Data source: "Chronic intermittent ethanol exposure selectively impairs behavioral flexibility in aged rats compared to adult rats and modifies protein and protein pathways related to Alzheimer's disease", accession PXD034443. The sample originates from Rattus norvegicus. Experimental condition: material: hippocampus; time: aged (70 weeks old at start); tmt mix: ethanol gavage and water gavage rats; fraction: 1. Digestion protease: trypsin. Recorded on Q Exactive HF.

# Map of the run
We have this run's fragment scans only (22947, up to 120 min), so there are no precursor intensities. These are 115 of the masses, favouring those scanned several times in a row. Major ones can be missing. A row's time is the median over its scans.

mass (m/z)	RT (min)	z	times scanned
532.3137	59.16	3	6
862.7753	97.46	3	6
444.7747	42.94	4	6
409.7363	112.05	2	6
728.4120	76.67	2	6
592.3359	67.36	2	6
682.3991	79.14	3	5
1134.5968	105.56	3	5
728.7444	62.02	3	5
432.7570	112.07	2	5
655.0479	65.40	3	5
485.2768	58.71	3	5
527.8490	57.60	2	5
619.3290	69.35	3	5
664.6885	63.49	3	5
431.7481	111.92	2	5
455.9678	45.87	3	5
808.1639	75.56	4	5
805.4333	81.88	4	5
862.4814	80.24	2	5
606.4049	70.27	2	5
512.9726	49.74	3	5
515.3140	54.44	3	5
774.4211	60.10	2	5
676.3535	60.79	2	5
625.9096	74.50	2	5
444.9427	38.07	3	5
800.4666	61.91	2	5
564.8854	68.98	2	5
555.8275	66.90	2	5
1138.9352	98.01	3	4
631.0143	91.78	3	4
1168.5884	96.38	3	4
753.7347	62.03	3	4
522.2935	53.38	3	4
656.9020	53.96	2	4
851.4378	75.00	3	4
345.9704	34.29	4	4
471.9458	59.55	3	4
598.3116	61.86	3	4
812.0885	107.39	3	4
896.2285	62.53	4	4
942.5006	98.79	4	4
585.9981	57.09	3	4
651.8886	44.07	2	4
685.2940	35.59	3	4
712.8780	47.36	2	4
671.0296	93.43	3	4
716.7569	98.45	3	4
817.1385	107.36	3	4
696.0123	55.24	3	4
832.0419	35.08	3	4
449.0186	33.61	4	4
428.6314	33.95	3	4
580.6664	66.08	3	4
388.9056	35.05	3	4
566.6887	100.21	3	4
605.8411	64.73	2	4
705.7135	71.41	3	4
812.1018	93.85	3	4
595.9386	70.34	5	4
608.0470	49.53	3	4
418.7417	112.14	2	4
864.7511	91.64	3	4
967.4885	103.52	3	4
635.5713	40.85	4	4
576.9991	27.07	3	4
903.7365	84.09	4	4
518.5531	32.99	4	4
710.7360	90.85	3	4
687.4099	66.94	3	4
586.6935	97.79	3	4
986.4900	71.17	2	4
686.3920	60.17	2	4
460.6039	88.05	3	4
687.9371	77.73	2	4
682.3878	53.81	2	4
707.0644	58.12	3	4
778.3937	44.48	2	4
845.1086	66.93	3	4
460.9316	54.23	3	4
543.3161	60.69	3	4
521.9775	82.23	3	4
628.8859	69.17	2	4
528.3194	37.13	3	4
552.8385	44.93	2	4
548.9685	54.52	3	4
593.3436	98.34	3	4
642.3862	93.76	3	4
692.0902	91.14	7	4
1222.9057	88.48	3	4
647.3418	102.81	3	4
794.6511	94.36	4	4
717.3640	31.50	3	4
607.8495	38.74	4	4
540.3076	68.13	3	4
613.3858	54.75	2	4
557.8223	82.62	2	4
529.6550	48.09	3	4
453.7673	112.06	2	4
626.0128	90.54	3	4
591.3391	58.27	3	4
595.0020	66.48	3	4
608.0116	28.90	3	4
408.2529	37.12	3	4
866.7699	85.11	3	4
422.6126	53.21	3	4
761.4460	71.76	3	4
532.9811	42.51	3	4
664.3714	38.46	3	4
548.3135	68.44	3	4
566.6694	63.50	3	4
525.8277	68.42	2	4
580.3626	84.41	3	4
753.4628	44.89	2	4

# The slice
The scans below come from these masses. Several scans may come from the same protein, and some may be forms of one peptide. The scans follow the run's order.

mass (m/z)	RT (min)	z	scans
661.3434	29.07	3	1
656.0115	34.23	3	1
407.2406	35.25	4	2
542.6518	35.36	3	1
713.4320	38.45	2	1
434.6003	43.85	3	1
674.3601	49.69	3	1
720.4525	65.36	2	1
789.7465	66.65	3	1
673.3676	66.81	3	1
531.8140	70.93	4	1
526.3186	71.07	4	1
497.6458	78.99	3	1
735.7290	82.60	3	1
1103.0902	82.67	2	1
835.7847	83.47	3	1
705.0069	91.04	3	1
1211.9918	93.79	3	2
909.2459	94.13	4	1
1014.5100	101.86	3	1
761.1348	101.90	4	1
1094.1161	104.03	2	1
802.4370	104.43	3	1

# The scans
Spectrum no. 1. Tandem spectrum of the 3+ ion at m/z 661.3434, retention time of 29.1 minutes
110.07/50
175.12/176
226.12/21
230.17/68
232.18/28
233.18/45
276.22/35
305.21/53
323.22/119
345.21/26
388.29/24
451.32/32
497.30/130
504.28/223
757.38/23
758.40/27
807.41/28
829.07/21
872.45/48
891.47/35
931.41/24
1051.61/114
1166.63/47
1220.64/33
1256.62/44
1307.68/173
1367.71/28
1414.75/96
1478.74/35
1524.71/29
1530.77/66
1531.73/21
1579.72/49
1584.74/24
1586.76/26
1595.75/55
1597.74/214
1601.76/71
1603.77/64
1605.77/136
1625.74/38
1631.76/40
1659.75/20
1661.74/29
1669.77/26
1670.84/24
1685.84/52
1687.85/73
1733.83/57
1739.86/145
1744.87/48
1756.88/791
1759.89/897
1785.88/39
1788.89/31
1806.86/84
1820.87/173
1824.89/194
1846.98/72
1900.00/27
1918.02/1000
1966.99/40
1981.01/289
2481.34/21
Assignment: [+304.2071]-M[+15.9949]YNSDK[+304.2071]DTVER [medium]
Source protein: Kinesin-like protein KIF1A (Kif1a, F1M4A4), if the peptide is right
Ion assignments:
175.12  y1
305.21  cleaved tag
504.28  y4
757.38  y10-NH3++
931.41  b5
1051.61  y6
1166.63  y7
1367.71  y9
1414.75  b7-CH4SO
1478.74  b7
1530.77  y10

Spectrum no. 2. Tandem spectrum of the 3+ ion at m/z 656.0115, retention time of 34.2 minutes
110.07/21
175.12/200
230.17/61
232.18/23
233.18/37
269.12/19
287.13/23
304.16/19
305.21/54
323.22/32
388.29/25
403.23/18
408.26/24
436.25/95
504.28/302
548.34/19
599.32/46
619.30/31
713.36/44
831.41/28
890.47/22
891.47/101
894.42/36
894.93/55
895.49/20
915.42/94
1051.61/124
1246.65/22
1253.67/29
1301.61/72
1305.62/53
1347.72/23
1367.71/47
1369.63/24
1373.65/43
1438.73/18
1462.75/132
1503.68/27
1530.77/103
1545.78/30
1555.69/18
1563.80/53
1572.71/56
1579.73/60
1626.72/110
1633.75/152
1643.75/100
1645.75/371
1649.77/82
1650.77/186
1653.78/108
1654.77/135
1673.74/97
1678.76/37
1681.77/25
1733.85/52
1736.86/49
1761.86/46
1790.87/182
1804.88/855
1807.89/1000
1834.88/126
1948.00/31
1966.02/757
Assignment: [+304.2071]-MYNSDK[+304.2071]DTVER [high]
Source protein: Kinesin-like protein KIF1A (Kif1a, F1M4A4)
Ion assignments:
175.12  y1
287.13  y2-NH3
304.16  y2
305.21  cleaved tag
403.23  y3
408.26  a1
436.25  b1
504.28  y4
599.32  b2
619.30  y5
713.36  b3
915.42  b5
1051.61  y6
1253.67  y8
1347.72  b6
1367.71  y9
1462.75  b7
1530.77  y10
1545.78  b8-H2O
1563.80  b8
1966.02  p

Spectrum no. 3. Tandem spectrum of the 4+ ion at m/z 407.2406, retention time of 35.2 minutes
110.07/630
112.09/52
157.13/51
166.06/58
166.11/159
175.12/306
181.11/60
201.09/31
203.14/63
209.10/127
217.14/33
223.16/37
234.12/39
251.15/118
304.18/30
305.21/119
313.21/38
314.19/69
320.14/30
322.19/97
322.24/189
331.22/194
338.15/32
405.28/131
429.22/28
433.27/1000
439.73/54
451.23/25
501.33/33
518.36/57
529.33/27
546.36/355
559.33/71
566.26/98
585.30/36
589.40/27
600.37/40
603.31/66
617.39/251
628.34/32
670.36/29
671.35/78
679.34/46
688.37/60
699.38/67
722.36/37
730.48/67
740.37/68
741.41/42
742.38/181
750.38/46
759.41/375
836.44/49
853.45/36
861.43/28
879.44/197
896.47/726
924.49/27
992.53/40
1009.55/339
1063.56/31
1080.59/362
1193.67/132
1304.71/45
Assignment: [+304.2071]-QIALHAELDRR [high]
Source protein: Adaptor protein, phosphotyrosine interacting with PH domain and leucine zipper 1 (Appl1, A0ABK0M7T7)
Ion assignments:
110.07  imm. H
112.09  imm. R-NH3
166.11  y2++
175.12  y1
181.11  int(HA-CO)
201.09  int(AE)
209.10  int(HA)
223.16  int(LH-CO)
251.15  int(LH)
305.21  cleaved tag
313.21  y2-H2O
314.19  y2-NH3
320.14  int(HAE-H2O)
322.19  int(ALH)
331.22  y2
338.15  int(HAE)
405.28  a1
429.22  y3-NH3
433.27  b1
439.73  y7-H2O++
451.23  int(LHAE)
518.36  a2
529.33  b2-NH3
546.36  b2
559.33  y4
589.40  a3
600.37  b3-NH3
617.39  b3
670.36  y5-H2O
671.35  y5-NH3
688.37  y5
730.48  b4
741.41  y6-H2O
742.38  y6-NH3
759.41  y6
879.44  y7-NH3
896.47  y7
992.53  y8-NH3
1009.55  y8
1063.56  y9-NH3
1080.59  y9
1193.67  y10

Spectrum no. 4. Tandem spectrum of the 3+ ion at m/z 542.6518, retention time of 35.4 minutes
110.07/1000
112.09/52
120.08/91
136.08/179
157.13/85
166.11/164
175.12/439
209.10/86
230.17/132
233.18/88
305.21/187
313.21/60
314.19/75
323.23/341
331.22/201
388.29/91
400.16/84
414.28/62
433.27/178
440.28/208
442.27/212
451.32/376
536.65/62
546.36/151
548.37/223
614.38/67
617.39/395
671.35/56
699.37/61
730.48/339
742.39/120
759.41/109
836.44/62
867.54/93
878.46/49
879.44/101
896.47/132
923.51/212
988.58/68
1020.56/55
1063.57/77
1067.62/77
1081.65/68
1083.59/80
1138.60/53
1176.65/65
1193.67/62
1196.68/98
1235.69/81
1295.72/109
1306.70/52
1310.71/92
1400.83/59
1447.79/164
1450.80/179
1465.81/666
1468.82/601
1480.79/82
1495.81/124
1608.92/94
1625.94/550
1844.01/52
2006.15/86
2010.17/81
Same neutral mass as scan 3, at another charge and at about the same time. Shared peaks include that scan's b3, b4, y1, y2, y2++, y6, y7 and y10.
Assignment: [+304.2071]-QIALHAELDRR [high]
Source protein: Adaptor protein, phosphotyrosine interacting with PH domain and leucine zipper 1 (Appl1, A0ABK0M7T7)
Ion assignments:
110.07  imm. H
112.09  imm. R-NH3
166.11  y2++
175.12  y1
305.21  cleaved tag
313.21  y2-H2O
314.19  y2-NH3
331.22  y2
433.27  b1
536.65  p-H2O+++
546.36  b2
617.39  b3
671.35  y5-NH3
730.48  b4
742.39  y6-NH3
759.41  y6
867.54  b5
878.46  y7-H2O
879.44  y7-NH3
896.47  y7
1063.57  y9-NH3
1067.62  b7
1176.65  y10-NH3
1193.67  y10
1295.72  b9
1625.94  p

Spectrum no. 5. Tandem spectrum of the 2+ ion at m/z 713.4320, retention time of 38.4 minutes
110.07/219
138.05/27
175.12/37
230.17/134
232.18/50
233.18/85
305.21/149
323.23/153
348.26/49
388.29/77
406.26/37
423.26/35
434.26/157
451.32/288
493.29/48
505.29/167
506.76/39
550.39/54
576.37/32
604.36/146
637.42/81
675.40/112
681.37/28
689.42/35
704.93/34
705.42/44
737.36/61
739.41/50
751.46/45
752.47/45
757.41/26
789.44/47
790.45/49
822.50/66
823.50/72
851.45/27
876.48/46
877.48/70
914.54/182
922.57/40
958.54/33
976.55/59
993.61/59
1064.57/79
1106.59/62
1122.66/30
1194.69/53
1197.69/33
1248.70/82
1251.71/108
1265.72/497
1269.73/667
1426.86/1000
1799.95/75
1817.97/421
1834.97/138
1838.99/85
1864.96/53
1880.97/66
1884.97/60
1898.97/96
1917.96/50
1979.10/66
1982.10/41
Assignment: [+304.2071]-EAVANSVK[+304.2071] [high]
Source protein: 1-phosphatidylinositol 4,5-bisphosphate phosphodiesterase beta-4 (Plcb4, Q9QW07)
Ion assignments:
305.21  cleaved tag
406.26  a1
434.26  b1
451.32  y1
505.29  b2
550.39  y2
576.37  a3
604.36  b3
637.42  y3
675.40  b4
751.46  y4
789.44  b5
822.50  y5
876.48  b6

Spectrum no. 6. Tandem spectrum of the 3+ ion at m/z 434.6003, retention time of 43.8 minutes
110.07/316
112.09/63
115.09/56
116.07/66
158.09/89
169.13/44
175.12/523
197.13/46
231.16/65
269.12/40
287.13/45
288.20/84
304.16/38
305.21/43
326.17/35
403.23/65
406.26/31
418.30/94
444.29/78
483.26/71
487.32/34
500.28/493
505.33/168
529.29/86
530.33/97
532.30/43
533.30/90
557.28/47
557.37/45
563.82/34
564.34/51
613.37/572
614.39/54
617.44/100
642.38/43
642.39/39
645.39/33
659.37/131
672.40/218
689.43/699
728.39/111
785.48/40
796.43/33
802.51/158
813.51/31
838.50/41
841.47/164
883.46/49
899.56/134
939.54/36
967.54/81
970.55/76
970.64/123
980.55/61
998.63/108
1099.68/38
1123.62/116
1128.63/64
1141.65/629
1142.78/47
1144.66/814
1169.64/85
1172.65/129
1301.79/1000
Assignment: [+304.2071]-RLDLPVER [high]
Source protein: CTP synthase (Ctps1, A0ABK0L143)
Ion assignments:
112.09  imm. R-NH3
158.09  y1-NH3
169.13  int(PV-CO)
175.12  y1
197.13  int(PV)
231.16  b1++
287.13  y2-NH3
304.16  y2
305.21  cleaved tag
326.17  int(DLP)
403.23  y3
483.26  y4-NH3
500.28  y4
557.37  b2-NH3
564.34  b7++
613.37  y5
672.40  b3-NH3
689.43  b3
728.39  y6
785.48  b4-NH3
802.51  b4
841.47  y7
899.56  b5
970.64  a6
998.63  b6
1301.79  p

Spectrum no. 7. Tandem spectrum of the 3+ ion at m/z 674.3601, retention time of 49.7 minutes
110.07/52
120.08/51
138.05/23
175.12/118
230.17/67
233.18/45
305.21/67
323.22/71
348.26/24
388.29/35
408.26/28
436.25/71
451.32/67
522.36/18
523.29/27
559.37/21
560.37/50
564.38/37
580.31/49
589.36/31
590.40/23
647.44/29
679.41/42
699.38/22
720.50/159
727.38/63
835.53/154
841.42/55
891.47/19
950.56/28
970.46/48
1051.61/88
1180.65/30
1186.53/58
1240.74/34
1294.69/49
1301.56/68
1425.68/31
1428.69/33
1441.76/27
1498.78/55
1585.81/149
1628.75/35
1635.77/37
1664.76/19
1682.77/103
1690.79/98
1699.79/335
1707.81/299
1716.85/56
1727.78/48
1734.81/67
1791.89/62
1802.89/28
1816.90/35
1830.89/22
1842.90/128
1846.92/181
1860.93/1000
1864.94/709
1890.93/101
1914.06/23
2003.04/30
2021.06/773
Assignment: [+304.2071]-MSGFNETDDLK[+304.2071]R [high]
Source protein: Plastin-3 (Pls3, Q63598)
Ion assignments:
120.08  imm. F
175.12  y1
305.21  cleaved tag
408.26  a1
436.25  b1
523.29  b2
580.31  b3
590.40  y2-NH3
699.38  a4
720.50  y3
727.38  b4
835.53  y4
841.42  b5
950.56  y5
970.46  b6
1051.61  y6
1180.65  y7
1186.53  b8
1294.69  y8
1301.56  b9
1441.76  y9
1498.78  y10
1585.81  y11
2021.06  p

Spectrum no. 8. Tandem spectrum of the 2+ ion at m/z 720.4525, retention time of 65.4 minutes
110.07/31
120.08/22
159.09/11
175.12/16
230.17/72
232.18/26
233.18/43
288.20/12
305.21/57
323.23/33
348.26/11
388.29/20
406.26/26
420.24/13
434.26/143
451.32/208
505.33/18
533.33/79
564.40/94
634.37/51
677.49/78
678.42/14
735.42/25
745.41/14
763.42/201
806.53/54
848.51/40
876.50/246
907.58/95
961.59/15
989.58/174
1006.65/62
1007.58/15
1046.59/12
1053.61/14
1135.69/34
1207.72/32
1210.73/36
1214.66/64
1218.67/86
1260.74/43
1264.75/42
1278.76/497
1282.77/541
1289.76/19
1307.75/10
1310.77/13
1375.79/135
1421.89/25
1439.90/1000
Assignment: [+304.2071]-EVTELIK[+304.2071] [high]
Source protein: Transcription initiation factor IIA subunit 2 (Gtf2a2, O08950)
Ion assignments:
305.21  cleaved tag
406.26  a1
434.26  b1
451.32  y1
505.33  a2
533.33  b2
564.40  y2
634.37  b3
677.49  y3
735.42  a4
745.41  b4-H2O
763.42  b4
806.53  y4
848.51  a5
876.50  b5
907.58  y5
961.59  a6
989.58  b6
1006.65  y6
1439.90  p

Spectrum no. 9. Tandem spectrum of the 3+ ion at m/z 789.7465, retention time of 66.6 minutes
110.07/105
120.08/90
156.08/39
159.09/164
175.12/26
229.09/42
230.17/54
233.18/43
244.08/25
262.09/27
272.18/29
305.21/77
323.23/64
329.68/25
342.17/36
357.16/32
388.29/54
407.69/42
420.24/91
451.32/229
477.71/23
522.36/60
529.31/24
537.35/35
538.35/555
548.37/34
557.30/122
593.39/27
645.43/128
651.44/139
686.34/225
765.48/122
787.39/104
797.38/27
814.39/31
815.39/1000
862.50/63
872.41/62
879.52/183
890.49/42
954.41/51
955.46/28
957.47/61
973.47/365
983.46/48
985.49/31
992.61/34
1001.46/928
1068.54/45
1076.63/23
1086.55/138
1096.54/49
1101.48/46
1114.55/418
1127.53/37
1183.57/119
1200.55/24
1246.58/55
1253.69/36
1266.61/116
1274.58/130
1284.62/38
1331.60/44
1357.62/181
Assignment: [+304.2071]-DHEEWIC[+57.0215]TINNISK[+304.2071] [high]
Source protein: Adaptor protein, phosphotyrosine interacting with PH domain and leucine zipper 1 (Appl1, A0ABK0M7T7)
Ion assignments:
110.07  imm. H
159.09  imm. W
229.09  int(NN)
244.08  int(C[+57.0215]T-H2O)
262.09  int(C[+57.0215]T)
305.21  cleaved tag
342.17  int(INN)
420.24  b1
451.32  y1
529.31  a2
538.35  y2
557.30  b2
651.44  y3
686.34  b3
765.48  y4
787.39  a4
797.38  b4-H2O
815.39  b4
862.50  y5-NH3
879.52  y5
973.47  a5
983.46  b5-H2O
992.61  y6
1001.46  b5
1076.63  y7-NH3
1086.55  a6
1096.54  b6-H2O
1114.55  b6
1246.58  a7
1253.69  y8
1274.58  b7
1357.62  b8-H2O

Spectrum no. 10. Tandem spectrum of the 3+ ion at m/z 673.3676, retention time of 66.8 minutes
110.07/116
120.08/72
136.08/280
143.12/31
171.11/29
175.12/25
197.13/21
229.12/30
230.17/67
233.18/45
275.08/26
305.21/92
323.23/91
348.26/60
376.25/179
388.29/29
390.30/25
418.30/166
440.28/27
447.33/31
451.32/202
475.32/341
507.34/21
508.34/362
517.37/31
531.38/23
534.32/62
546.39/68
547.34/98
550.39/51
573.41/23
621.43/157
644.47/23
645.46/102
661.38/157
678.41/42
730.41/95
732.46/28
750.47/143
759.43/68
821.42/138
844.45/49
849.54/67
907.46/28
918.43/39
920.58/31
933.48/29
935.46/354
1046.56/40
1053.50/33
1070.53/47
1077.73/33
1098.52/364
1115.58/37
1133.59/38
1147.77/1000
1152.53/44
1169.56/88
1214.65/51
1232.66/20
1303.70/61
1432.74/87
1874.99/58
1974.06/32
Assignment: [+304.2071]-LENC[+57.0215]NYAVELGK[+304.2071] [low] / [+304.2071]-IENC[+57.0215]NYAVELGK[+304.2071] [low]
Source protein: Plastin-3 (Pls3, Q63598)
Ion assignments, assuming the first:
136.08  imm. Y
143.12  int(AV-CO)
171.11  int(AV)
229.12  int(VE)
275.08  int(NC[+57.0215])
305.21  cleaved tag
390.30  a1
418.30  b1
451.32  y1
508.34  y2
547.34  b2
621.43  y3
661.38  b3
732.46  y4-H2O
750.47  y4
821.42  b4
849.54  y5
907.46  a5
918.43  b5-NH3
920.58  y6
935.46  b5
1070.53  a6
1098.52  b6
1152.53  b7-NH3
1169.56  b7

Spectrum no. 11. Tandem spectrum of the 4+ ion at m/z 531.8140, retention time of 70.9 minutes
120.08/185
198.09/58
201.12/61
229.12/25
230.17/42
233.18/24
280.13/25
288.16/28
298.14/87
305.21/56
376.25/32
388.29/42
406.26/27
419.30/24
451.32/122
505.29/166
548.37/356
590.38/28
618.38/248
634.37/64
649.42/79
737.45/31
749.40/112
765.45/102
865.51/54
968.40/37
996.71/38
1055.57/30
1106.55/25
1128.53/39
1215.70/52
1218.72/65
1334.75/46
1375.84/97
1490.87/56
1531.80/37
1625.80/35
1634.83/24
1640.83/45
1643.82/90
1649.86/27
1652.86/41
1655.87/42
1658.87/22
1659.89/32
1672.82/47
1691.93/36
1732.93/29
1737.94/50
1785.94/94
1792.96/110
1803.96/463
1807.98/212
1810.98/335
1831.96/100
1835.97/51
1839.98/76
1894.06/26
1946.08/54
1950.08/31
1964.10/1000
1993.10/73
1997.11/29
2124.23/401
Assignment: [+304.2071]-TIDDLEDK[+304.2071]LK[+304.2071] with a sodium ion in place of a proton (+21.982 Da); the site is not settled [low]
Source protein: Tropomyosin alpha-3 chain (Tpm3, Q63610), if the peptide is right
Ion assignments:
305.21  cleaved tag
406.26  b1
451.32  y1
634.37  b3
749.40  b4
996.71  y3
1128.53  b7
1375.84  y6
1490.87  y7
2124.23  p

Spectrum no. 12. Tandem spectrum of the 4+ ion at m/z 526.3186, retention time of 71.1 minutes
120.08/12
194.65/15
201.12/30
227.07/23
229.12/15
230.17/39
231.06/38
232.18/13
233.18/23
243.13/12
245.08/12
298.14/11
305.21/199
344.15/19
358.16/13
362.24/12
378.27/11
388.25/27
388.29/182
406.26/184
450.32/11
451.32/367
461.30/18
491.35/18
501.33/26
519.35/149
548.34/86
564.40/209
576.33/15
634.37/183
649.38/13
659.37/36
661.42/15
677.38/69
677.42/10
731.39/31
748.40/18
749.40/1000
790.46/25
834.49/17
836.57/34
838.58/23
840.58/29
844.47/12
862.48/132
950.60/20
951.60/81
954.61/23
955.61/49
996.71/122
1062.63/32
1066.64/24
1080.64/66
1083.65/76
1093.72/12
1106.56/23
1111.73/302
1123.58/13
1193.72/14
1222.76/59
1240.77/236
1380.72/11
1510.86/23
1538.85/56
Assignment: [+304.2071]-TIDDLEDK[+304.2071]LK[+304.2071] [high]
Source protein: Tropomyosin alpha-3 chain (Tpm3, Q63610)
Ion assignments:
201.12  int(ID-CO)
227.07  int(ED-H2O)
229.12  int(ID)
231.06  int(DD)
243.13  int(LE)
245.08  int(ED)
305.21  cleaved tag
344.15  int(IDD)
358.16  int(DLE)
378.27  a1
406.26  b1
451.32  y1
491.35  a2
501.33  b2-H2O
519.35  b2
548.34  int(DK[+304.2071])
564.40  y2
634.37  b3
659.37  int(EDK[+304.2071]-H2O)
661.42  int(DK[+304.2071]L)
677.38  int(EDK[+304.2071])
731.39  b4-H2O
749.40  b4
790.46  int(LEDK[+304.2071])
834.49  a5
844.47  b5-H2O
862.48  b5
996.71  y3
1093.72  y4-H2O
1106.56  b7
1111.73  y4
1222.76  y5-H2O
1240.77  y5
1510.86  a8
1538.85  b8

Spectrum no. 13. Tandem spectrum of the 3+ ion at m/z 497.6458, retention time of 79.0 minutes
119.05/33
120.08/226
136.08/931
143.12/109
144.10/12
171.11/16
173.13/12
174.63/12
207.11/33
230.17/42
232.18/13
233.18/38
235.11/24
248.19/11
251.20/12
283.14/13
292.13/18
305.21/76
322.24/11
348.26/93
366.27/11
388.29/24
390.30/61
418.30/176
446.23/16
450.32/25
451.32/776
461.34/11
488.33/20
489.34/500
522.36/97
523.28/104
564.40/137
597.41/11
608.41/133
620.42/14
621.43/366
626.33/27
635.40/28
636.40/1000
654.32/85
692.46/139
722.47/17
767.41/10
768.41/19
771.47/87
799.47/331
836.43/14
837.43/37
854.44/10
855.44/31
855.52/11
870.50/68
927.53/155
Assignment: [+304.2071]-IAFYAGLK[+304.2071] [high]
Source protein: Adiponectin j (C1ql3, D4A3T5)
Ion assignments:
120.08  imm. F
136.08  imm. Y
143.12  int(GL-CO)
171.11  int(GL)
207.11  int(YA-CO)
235.11  int(YA)
292.13  int(YAG)
305.21  cleaved tag
390.30  a1
418.30  b1
451.32  y1
461.34  a2
489.34  b2
564.40  y2
608.41  a3
621.43  y3
636.40  b3
692.46  y4
771.47  a4
799.47  b4
855.52  y5
870.50  b5
927.53  b6

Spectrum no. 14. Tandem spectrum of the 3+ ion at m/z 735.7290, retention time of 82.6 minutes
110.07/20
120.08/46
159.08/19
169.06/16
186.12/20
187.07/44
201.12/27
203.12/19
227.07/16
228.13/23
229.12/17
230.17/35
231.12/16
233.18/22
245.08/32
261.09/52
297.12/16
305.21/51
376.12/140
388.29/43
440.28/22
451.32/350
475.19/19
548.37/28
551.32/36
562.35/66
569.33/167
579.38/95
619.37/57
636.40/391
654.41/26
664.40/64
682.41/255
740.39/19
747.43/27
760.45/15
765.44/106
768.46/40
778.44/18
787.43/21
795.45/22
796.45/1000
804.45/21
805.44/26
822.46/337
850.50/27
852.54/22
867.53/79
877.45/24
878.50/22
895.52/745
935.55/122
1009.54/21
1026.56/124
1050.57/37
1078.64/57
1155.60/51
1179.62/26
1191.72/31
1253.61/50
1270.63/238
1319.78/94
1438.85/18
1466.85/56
Assignment: [+304.2071]-YTLNVMEDLGEGQK[+304.2071] [high]
Source protein: Plastin-3 (Pls3, Q63598)
Ion assignments:
159.08  int(GE-CO)
169.06  int(GE-H2O)
187.07  int(GE)
201.12  int(DL-CO)
203.12  int(VM-CO)
227.07  int(ED-H2O)
228.13  int(LN)
229.12  int(DL)
231.12  int(VM)
245.08  int(ED)
261.09  int(ME)
305.21  cleaved tag
376.12  int(MED)
440.28  a1
451.32  y1
475.19  int(VMED)
551.32  b2-H2O
562.35  y2-NH3
569.33  b2
579.38  y2
619.37  y3-NH3
636.40  y3
654.41  a3
664.40  b3-H2O
682.41  b3
747.43  y4-H2O
765.44  y4
768.46  a4
778.44  b4-H2O
796.45  b4
804.45  y5-H2O
805.44  y5-NH3
822.46  y5
867.53  a5
878.50  b5-NH3
895.52  b5
935.55  y6
1009.54  b6-NH3
1026.56  b6
1050.57  y7
1155.60  b7
1179.62  y8
1253.61  b8-NH3
1270.63  b8

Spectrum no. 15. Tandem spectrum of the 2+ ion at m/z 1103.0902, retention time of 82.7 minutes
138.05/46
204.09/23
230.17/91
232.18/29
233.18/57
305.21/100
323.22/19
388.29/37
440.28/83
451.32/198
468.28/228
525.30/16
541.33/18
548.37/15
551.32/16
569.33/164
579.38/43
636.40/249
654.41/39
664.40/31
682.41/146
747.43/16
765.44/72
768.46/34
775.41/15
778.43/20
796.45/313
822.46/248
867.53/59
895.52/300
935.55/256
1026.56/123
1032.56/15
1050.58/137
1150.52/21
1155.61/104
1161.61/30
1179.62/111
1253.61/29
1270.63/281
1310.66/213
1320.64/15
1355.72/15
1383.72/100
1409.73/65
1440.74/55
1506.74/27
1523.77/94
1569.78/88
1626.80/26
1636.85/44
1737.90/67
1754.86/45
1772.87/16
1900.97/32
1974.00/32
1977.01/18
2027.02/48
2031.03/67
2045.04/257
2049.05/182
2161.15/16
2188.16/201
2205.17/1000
Same neutral mass as scan 14, in a different charge state and at about the same time. Recurring here: that scan's y1, y2, y3, y4, y5, y6, y7 and y8.
Assignment: [+304.2071]-YTLNVMEDLGEGQK[+304.2071] [high]
Source protein: Plastin-3 (Pls3, Q63598)
Ion assignments:
305.21  cleaved tag
440.28  a1
451.32  y1
468.28  b1
541.33  a2
551.32  b2-H2O
569.33  b2
579.38  y2
636.40  y3
654.41  a3
664.40  b3-H2O
682.41  b3
747.43  y4-H2O
765.44  y4
768.46  a4
796.45  b4
822.46  y5
867.53  a5
895.52  b5
935.55  y6
1026.56  b6
1032.56  y7-H2O
1050.58  y7
1155.61  b7
1161.61  y8-H2O
1179.62  y8
1253.61  b8-NH3
1270.63  b8
1310.66  y9
1355.72  a9
1383.72  b9
1409.73  y10
1440.74  b10
1506.74  y11-NH3
1523.77  y11
1569.78  b11
1626.80  b12
1636.85  y12
1737.90  y13
1754.86  b13
2205.17  p

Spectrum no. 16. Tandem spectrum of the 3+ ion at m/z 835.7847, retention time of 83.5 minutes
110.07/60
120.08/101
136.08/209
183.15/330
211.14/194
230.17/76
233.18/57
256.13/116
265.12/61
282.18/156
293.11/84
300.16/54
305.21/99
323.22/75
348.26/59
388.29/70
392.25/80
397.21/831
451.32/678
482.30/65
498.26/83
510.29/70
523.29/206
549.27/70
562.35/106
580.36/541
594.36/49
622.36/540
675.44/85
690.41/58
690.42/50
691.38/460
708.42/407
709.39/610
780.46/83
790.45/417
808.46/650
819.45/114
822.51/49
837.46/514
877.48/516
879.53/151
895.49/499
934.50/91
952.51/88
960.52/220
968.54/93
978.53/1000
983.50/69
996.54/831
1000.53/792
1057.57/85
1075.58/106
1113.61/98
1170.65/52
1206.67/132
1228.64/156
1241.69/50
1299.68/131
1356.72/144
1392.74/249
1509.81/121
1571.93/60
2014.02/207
Assignment: [+304.2071]-SMVSVSTPIADIYEQEK[+304.2071] [high]
Source protein: Microtubule-associated protein 1 light chain 3 alpha (Map1lc3a, Q6XVN8)
Ion assignments:
136.08  imm. Y
183.15  int(PI-CO)
211.14  int(PI)
265.12  int(YE-CO)
282.18  int(PIA)
293.11  int(YE)
300.16  int(IAD)
305.21  cleaved tag
392.25  b1
397.21  int(PIAD)
451.32  y1
510.29  int(PIADI)
523.29  b2
562.35  y2-H2O
580.36  y2
594.36  a3
622.36  b3
690.41  y3-H2O
691.38  b4-H2O
708.42  y3
709.39  b4
780.46  a5
790.45  b5-H2O
808.46  b5
819.45  y4-H2O
837.46  y4
877.48  b6-H2O
895.49  b6
968.54  a7
978.53  b7-H2O
983.50  y5-NH3
996.54  b7
1000.53  y5
1075.58  b8-H2O
1113.61  y6
1206.67  b9
1228.64  y7
1299.68  y8
1392.74  b11
1509.81  y10

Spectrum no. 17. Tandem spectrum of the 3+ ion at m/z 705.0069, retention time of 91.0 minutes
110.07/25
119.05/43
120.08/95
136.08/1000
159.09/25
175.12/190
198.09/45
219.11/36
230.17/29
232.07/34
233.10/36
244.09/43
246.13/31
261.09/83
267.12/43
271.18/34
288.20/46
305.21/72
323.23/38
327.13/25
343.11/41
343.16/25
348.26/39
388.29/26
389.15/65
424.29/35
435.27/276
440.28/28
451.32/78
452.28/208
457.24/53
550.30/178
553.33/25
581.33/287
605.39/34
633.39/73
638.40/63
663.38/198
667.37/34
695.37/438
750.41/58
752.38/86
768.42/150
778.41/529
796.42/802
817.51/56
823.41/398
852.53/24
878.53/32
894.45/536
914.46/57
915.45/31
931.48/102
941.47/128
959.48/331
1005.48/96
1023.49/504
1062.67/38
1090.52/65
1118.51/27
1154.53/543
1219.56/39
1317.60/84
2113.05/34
Assignment: [+304.2071]-FENTYMEAC[+57.0215]LDFIR [high]
Source protein: 4'-phosphopantetheine phosphatase (Pank4, Q923S8)
Ion assignments:
120.08  imm. F
136.08  imm. Y
175.12  y1
232.07  int(AC[+57.0215])
233.10  int(ME-CO)
244.09  int(EN)
261.09  int(ME)
271.18  y2-NH3
288.20  y2
305.21  cleaved tag
389.15  int(C[+57.0215]LD)
424.29  a1
435.27  y3
452.28  b1
550.30  y4
553.33  a2
581.33  b2
663.38  y5
667.37  a3
695.37  b3
768.42  a4
778.41  b4-H2O
796.42  b4
823.41  y6
894.45  y7
931.48  a5
941.47  b5-H2O
959.48  b5
1005.48  y8-H2O
1023.49  y8
1090.52  b6
1154.53  y9
1219.56  b7
1317.60  y10

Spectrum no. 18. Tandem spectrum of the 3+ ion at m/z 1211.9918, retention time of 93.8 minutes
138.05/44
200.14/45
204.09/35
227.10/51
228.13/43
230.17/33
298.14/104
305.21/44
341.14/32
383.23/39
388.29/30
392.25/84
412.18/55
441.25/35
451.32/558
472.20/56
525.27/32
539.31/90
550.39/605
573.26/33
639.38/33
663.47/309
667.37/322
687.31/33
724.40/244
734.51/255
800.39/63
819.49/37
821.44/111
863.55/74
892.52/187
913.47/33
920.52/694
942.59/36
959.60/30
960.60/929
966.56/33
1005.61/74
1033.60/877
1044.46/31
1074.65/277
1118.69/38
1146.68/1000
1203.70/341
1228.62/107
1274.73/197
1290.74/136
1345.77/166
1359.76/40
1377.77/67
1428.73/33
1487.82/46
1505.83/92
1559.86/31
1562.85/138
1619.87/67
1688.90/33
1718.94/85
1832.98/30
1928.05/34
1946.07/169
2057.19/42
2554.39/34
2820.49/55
Assignment: [+304.2071]-SFQGPVLIGSSQGGVNIEDVAAENPEAIVK[+304.2071] [high]
Source protein: Succinate--CoA ligase [ADP-forming] subunit beta, mitochondrial (Sucla2, A0A8I6A1U8)
Ion assignments:
200.14  int(NI-CO)
227.10  int(PE)
228.13  int(NI)
298.14  int(PEA)
305.21  cleaved tag
392.25  b1
412.18  int(AENP)
451.32  y1
472.20  int(NIED)
539.31  b2
550.39  y2
639.38  a3
663.47  y3
667.37  b3
724.40  b4
734.51  y4
821.44  b5
863.55  y5
892.52  a6
920.52  b6
942.59  y6-H2O
960.60  y6
1005.61  a7
1033.60  b7
1074.65  y7
1118.69  a8
1146.68  b8
1203.70  b9
1274.73  y9
1290.74  b10
1345.77  y10
1359.76  b11-H2O
1377.77  b11
1487.82  b12-H2O
1505.83  b12
1559.86  y12
1562.85  b13
1619.87  b14
1688.90  y13
1718.94  b15
1832.98  b16
1928.05  b17-H2O
1946.07  b17

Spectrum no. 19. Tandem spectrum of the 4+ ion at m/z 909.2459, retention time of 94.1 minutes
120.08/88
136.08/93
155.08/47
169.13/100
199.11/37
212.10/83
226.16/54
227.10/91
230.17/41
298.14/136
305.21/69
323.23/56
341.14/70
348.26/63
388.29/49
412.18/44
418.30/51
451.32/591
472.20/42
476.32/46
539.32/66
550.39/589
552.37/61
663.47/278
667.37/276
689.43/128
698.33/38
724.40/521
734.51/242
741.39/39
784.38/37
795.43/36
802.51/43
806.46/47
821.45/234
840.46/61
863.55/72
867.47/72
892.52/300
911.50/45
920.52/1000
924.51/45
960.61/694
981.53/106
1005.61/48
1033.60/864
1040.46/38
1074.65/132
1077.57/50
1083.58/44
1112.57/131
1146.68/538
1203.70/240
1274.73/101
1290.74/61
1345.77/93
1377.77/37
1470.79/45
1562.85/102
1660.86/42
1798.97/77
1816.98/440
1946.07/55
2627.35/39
Same neutral mass as scan 18, in a different charge state and at about the same time. Shared peaks include scan 18's y2, y3, y4, y5, y6, y7, y9 and y10.
Assignment: [+304.2071]-SFQGPVLIGSSQGGVNIEDVAAENPEAIVK[+304.2071] [high]
Source protein: Succinate--CoA ligase [ADP-forming] subunit beta, mitochondrial (Sucla2, A0A8I6A1U8)
Ion assignments:
120.08  imm. F
155.08  int(GP)
199.11  int(PE-CO)
212.10  int(NP)
227.10  int(PE)
298.14  int(PEA)
305.21  cleaved tag
412.18  int(AENP)
451.32  y1
472.20  int(NIED)
539.32  b2
550.39  y2
663.47  y3
667.37  b3
724.40  b4
734.51  y4
821.45  b5
863.55  y5
892.52  a6
920.52  b6
960.61  y6
1005.61  a7
1033.60  b7
1074.65  y7
1146.68  b8
1203.70  b9
1274.73  y9
1290.74  b10
1345.77  y10
1377.77  b11
1562.85  b13
1946.07  b17

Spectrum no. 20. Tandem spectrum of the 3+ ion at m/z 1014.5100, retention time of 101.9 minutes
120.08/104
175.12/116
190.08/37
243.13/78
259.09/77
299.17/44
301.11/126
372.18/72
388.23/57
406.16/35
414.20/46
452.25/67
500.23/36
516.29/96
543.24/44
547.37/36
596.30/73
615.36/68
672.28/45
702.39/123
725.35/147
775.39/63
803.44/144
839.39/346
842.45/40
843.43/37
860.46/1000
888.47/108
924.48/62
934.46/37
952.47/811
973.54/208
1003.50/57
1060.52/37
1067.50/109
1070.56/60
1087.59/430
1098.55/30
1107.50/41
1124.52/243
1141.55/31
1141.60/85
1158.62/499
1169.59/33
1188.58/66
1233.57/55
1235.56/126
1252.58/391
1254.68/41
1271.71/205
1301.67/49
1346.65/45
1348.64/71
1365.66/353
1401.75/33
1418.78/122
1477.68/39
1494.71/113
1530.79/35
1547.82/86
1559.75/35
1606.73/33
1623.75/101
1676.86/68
Assignment: [+304.2071]-M[+15.9949]GSENLN[+0.9840]GQLEEFLANIGTSVQNVR [high]
Source protein: Adaptor protein, phosphotyrosine interacting with PH domain and leucine zipper 1 (Appl1, A0ABK0M7T7)
Ion assignments:
120.08  imm. F
175.12  y1
243.13  int(LE)
259.09  int(EE)
299.17  int(GQL)
301.11  int(N[+0.9840]GQ)
372.18  int(LEE)
388.23  y3
406.16  int(EEF)
414.20  int(LN[+0.9840]GQ)
452.25  b1
500.23  int(QLEE)
516.29  y4
596.30  b3
615.36  y5
702.39  y6
725.35  b4
775.39  b5-CH4SO
803.44  y7
839.39  b5
842.45  y8-H2O
843.43  y8-NH3
860.46  y8
888.47  b6-CH4SO
924.48  a6
934.46  b6-H2O
952.47  b6
973.54  y9
1003.50  b7-CH4SO
1060.52  b8-CH4SO
1067.50  b7
1070.56  y10-NH3
1087.59  y10
1107.50  b8-NH3
1124.52  b8
1141.60  y11-NH3
1158.62  y11
1188.58  b9-CH4SO
1235.56  b9-NH3
1252.58  b9
1254.68  y12-NH3
1271.71  y12
1301.67  b10-CH4SO
1348.64  b10-NH3
1365.66  b10
1401.75  y13-NH3
1418.78  y13
1477.68  b11-NH3
1494.71  b11
1530.79  y14-NH3
1547.82  y14
1559.75  b12-CH4SO
1606.73  b12-NH3
1623.75  b12
1676.86  y15

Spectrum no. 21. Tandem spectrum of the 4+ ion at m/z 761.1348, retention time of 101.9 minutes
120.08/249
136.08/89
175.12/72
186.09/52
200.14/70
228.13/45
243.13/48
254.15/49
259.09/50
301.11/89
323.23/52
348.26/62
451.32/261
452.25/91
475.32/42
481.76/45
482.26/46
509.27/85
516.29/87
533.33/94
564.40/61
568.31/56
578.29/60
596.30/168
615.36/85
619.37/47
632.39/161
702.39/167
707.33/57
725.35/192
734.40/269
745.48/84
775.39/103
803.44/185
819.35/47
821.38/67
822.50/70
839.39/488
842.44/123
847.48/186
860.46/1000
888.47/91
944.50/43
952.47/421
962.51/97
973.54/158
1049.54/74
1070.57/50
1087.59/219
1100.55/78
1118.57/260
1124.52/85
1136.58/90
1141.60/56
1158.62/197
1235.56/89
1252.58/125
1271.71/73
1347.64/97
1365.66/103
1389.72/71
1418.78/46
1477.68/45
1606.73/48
The same neutral mass as scan 20, at another charge and at about the same time. Recurring here: scan 20's y6, y7, y8, y9, y10, y11, y12 and y13.
Assignment: [+304.2071]-M[+15.9949]GSENLN[+0.9840]GQLEEFLANIGTSVQNVR [fairly high]
Source protein: Adaptor protein, phosphotyrosine interacting with PH domain and leucine zipper 1 (Appl1, A0ABK0M7T7)
Ion assignments:
120.08  imm. F
175.12  y1
186.09  int(GQ)
200.14  int(NL-CO)
228.13  int(NL)
243.13  int(LE)
259.09  int(EE)
301.11  int(N[+0.9840]GQ)
452.25  b1
509.27  b2
516.29  y4
568.31  a3
578.29  b3-H2O
596.30  b3
615.36  y5
702.39  y6
707.33  b4-H2O
725.35  b4
775.39  b5-CH4SO
803.44  y7
821.38  b5-H2O
839.39  b5
842.44  y8-H2O
860.46  y8
888.47  b6-CH4SO
952.47  b6
973.54  y9
1070.57  y10-NH3
1087.59  y10
1124.52  b8
1141.60  y11-NH3
1158.62  y11
1235.56  b9-NH3
1252.58  b9
1271.71  y12
1347.64  b10-H2O
1365.66  b10
1418.78  y13
1477.68  b11-NH3
1606.73  b12-NH3

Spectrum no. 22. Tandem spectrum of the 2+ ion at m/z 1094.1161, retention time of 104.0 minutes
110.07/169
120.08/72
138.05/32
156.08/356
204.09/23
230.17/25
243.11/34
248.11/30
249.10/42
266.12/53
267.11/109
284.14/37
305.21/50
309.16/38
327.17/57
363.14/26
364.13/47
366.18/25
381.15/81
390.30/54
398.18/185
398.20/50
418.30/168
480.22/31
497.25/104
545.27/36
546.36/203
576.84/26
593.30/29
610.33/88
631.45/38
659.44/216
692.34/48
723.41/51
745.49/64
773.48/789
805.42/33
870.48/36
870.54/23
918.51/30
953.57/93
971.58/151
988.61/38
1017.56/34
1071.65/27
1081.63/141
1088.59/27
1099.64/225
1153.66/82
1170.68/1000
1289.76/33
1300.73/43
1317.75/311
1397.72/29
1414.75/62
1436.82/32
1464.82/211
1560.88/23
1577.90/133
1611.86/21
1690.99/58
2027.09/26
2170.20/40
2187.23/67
Assignment: [+304.2071]-LQLNPTQAFFLLVNQH [high]
Source protein: Microtubule-associated protein 1 light chain 3 alpha (Map1lc3a, Q6XVN8)
Ion assignments:
110.07  imm. H
120.08  imm. F
156.08  y1
243.11  int(NQ)
266.12  y2-H2O
267.11  y2-NH3
284.14  y2
305.21  cleaved tag
309.16  int(PTQ-H2O)
327.17  int(PTQ)
366.18  int(AFF)
381.15  y3-NH3
390.30  a1
398.18  y3
398.20  int(PTQA)
418.30  b1
480.22  y4-NH3
497.25  y4
545.27  int(PTQAF)
546.36  b2
593.30  y5-NH3
610.33  y5
631.45  a3
659.44  b3
692.34  int(PTQAFF)
723.41  y6
745.49  a4
773.48  b4
870.48  y7
870.54  b5
953.57  b6-H2O
971.58  b6
1017.56  y8
1071.65  a7
1081.63  b7-H2O
1088.59  y9
1099.64  b7
1153.66  b8-NH3
1170.68  b8
1289.76  a9
1300.73  b9-NH3
1317.75  b9
1397.72  y12-NH3
1414.75  y12
1436.82  a10
1464.82  b10
1560.88  b11-NH3
1577.90  b11
1690.99  b12
2187.23  p

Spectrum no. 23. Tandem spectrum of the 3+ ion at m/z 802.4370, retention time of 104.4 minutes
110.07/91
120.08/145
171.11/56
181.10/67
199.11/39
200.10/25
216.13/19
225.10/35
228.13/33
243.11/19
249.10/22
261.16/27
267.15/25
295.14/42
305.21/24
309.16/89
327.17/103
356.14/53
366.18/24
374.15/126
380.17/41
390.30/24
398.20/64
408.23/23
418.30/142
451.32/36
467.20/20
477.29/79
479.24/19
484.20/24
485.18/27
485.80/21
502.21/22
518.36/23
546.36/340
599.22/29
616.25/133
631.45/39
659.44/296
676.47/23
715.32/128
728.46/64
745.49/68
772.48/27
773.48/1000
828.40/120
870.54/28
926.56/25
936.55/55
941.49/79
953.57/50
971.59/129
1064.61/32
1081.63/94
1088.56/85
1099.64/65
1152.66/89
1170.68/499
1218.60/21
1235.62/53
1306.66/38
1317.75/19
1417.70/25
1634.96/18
Relative to scan 22, the neutral mass is about 218.07 Da heavier. Recurring here: scan 22's b2, b3, b4, b5, b6, b7, b8 and b9. Moved by the same mass: that scan's y1 to 374.15 (y3 here), y2 to 502.21 (y4 here), y3 to 616.25 (y5 here), y4 to 715.32 (y6 here), y5 to 828.40 (y7 here).
Assignment: [+304.2071]-LQLNPTQAFFLLVNQHSM [high]
Source protein: Microtubule-associated protein 1 light chain 3 alpha (Map1lc3a, Q6XVN8)
Ion assignments:
110.07  imm. H
120.08  imm. F
171.11  int(PT-CO)
181.10  int(PT-H2O)
199.11  int(PT)
200.10  int(QA)
225.10  int(HS)
228.13  int(LN)
243.11  int(NQ)
261.16  int(FL)
267.15  int(FF-CO)
295.14  int(FF)
305.21  cleaved tag
309.16  int(PTQ-H2O)
327.17  int(PTQ)
356.14  y3-H2O
366.18  int(AFF)
374.15  y3
380.17  int(NQH)
390.30  a1
398.20  int(PTQA)
408.23  int(FFL)
418.30  b1
467.20  int(NQHS)
479.24  int(VNQH)
484.20  y4-H2O
485.18  y4-NH3
502.21  y4
518.36  a2
546.36  b2
599.22  y5-NH3
616.25  y5
631.45  a3
659.44  b3
715.32  y6
745.49  a4
773.48  b4
828.40  y7
870.54  b5
941.49  y8
953.57  b6-H2O
971.59  b6
1081.63  b7-H2O
1088.56  y9
1099.64  b7
1152.66  b8-H2O
1170.68  b8
1218.60  y10-NH3
1235.62  y10
1306.66  y11
1317.75  b9
1417.70  y12-NH3

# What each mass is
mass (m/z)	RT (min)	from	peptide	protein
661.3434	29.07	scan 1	[+304.2071]-M[+15.9949]YNSDK[+304.2071]DTVER (uncertain)	Kif1a, if the peptide is right
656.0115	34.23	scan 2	[+304.2071]-MYNSDK[+304.2071]DTVER	Kif1a
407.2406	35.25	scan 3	[+304.2071]-QIALHAELDRR	Appl1
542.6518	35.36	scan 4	[+304.2071]-QIALHAELDRR	Appl1
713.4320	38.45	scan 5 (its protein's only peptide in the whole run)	[+304.2071]-EAVANSVK[+304.2071]	Plcb4 (rests on one peptide)
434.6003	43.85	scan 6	[+304.2071]-RLDLPVER	Ctps1
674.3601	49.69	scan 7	[+304.2071]-MSGFNETDDLK[+304.2071]R	Pls3
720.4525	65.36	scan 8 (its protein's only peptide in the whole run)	[+304.2071]-EVTELIK[+304.2071]	Gtf2a2 (rests on one peptide)
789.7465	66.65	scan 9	[+304.2071]-DHEEWIC[+57.0215]TINNISK[+304.2071]	Appl1
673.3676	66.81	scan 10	[+304.2071]-LENC[+57.0215]NYAVELGK[+304.2071] (I or L uncertain)	Pls3
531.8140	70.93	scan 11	[+304.2071]-TIDDLEDK[+304.2071]LK[+304.2071] and a sodium ion in place of a proton (+21.982 Da), position not fixed by the fragments (only a guess)	Tpm3, if the peptide is right
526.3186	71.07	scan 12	[+304.2071]-TIDDLEDK[+304.2071]LK[+304.2071]	Tpm3
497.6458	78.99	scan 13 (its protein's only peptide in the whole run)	[+304.2071]-IAFYAGLK[+304.2071]	C1ql3 (rests on one peptide)
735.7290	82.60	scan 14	[+304.2071]-YTLNVMEDLGEGQK[+304.2071]	Pls3
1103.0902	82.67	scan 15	[+304.2071]-YTLNVMEDLGEGQK[+304.2071]	Pls3
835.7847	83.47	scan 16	[+304.2071]-SMVSVSTPIADIYEQEK[+304.2071]	Map1lc3a
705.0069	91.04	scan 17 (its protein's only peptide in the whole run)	[+304.2071]-FENTYMEAC[+57.0215]LDFIR	Pank4 (rests on one peptide)
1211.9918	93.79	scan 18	[+304.2071]-SFQGPVLIGSSQGGVNIEDVAAENPEAIVK[+304.2071]	Sucla2
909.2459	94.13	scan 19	[+304.2071]-SFQGPVLIGSSQGGVNIEDVAAENPEAIVK[+304.2071]	Sucla2
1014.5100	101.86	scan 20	[+304.2071]-M[+15.9949]GSENLN[+0.9840]GQLEEFLANIGTSVQNVR	Appl1
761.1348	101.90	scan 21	[+304.2071]-M[+15.9949]GSENLN[+0.9840]GQLEEFLANIGTSVQNVR	Appl1
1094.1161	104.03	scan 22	[+304.2071]-LQLNPTQAFFLLVNQH	Map1lc3a
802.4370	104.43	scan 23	[+304.2071]-LQLNPTQAFFLLVNQHSM	Map1lc3a

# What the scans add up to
- Scans 3, 4, 9, 20 and 21: 3 peptides of Adaptor protein, phosphotyrosine interacting with PH domain and leucine zipper 1 (Appl1, A0ABK0M7T7). These scans cover residues 213-237, 362-375 and 636-646 of its 720 residues.
- Scans 7, 10, 14 and 15: 3 peptides of Plastin-3 (Pls3, Q63598). These scans cover residues 325-336, 460-471 and 505-518 of its 630 residues.
- Scans 16, 22 and 23: 3 peptides of Microtubule-associated protein 1 light chain 3 alpha (Map1lc3a, Q6XVN8). These scans cover residues 71-103 of its 121 residues.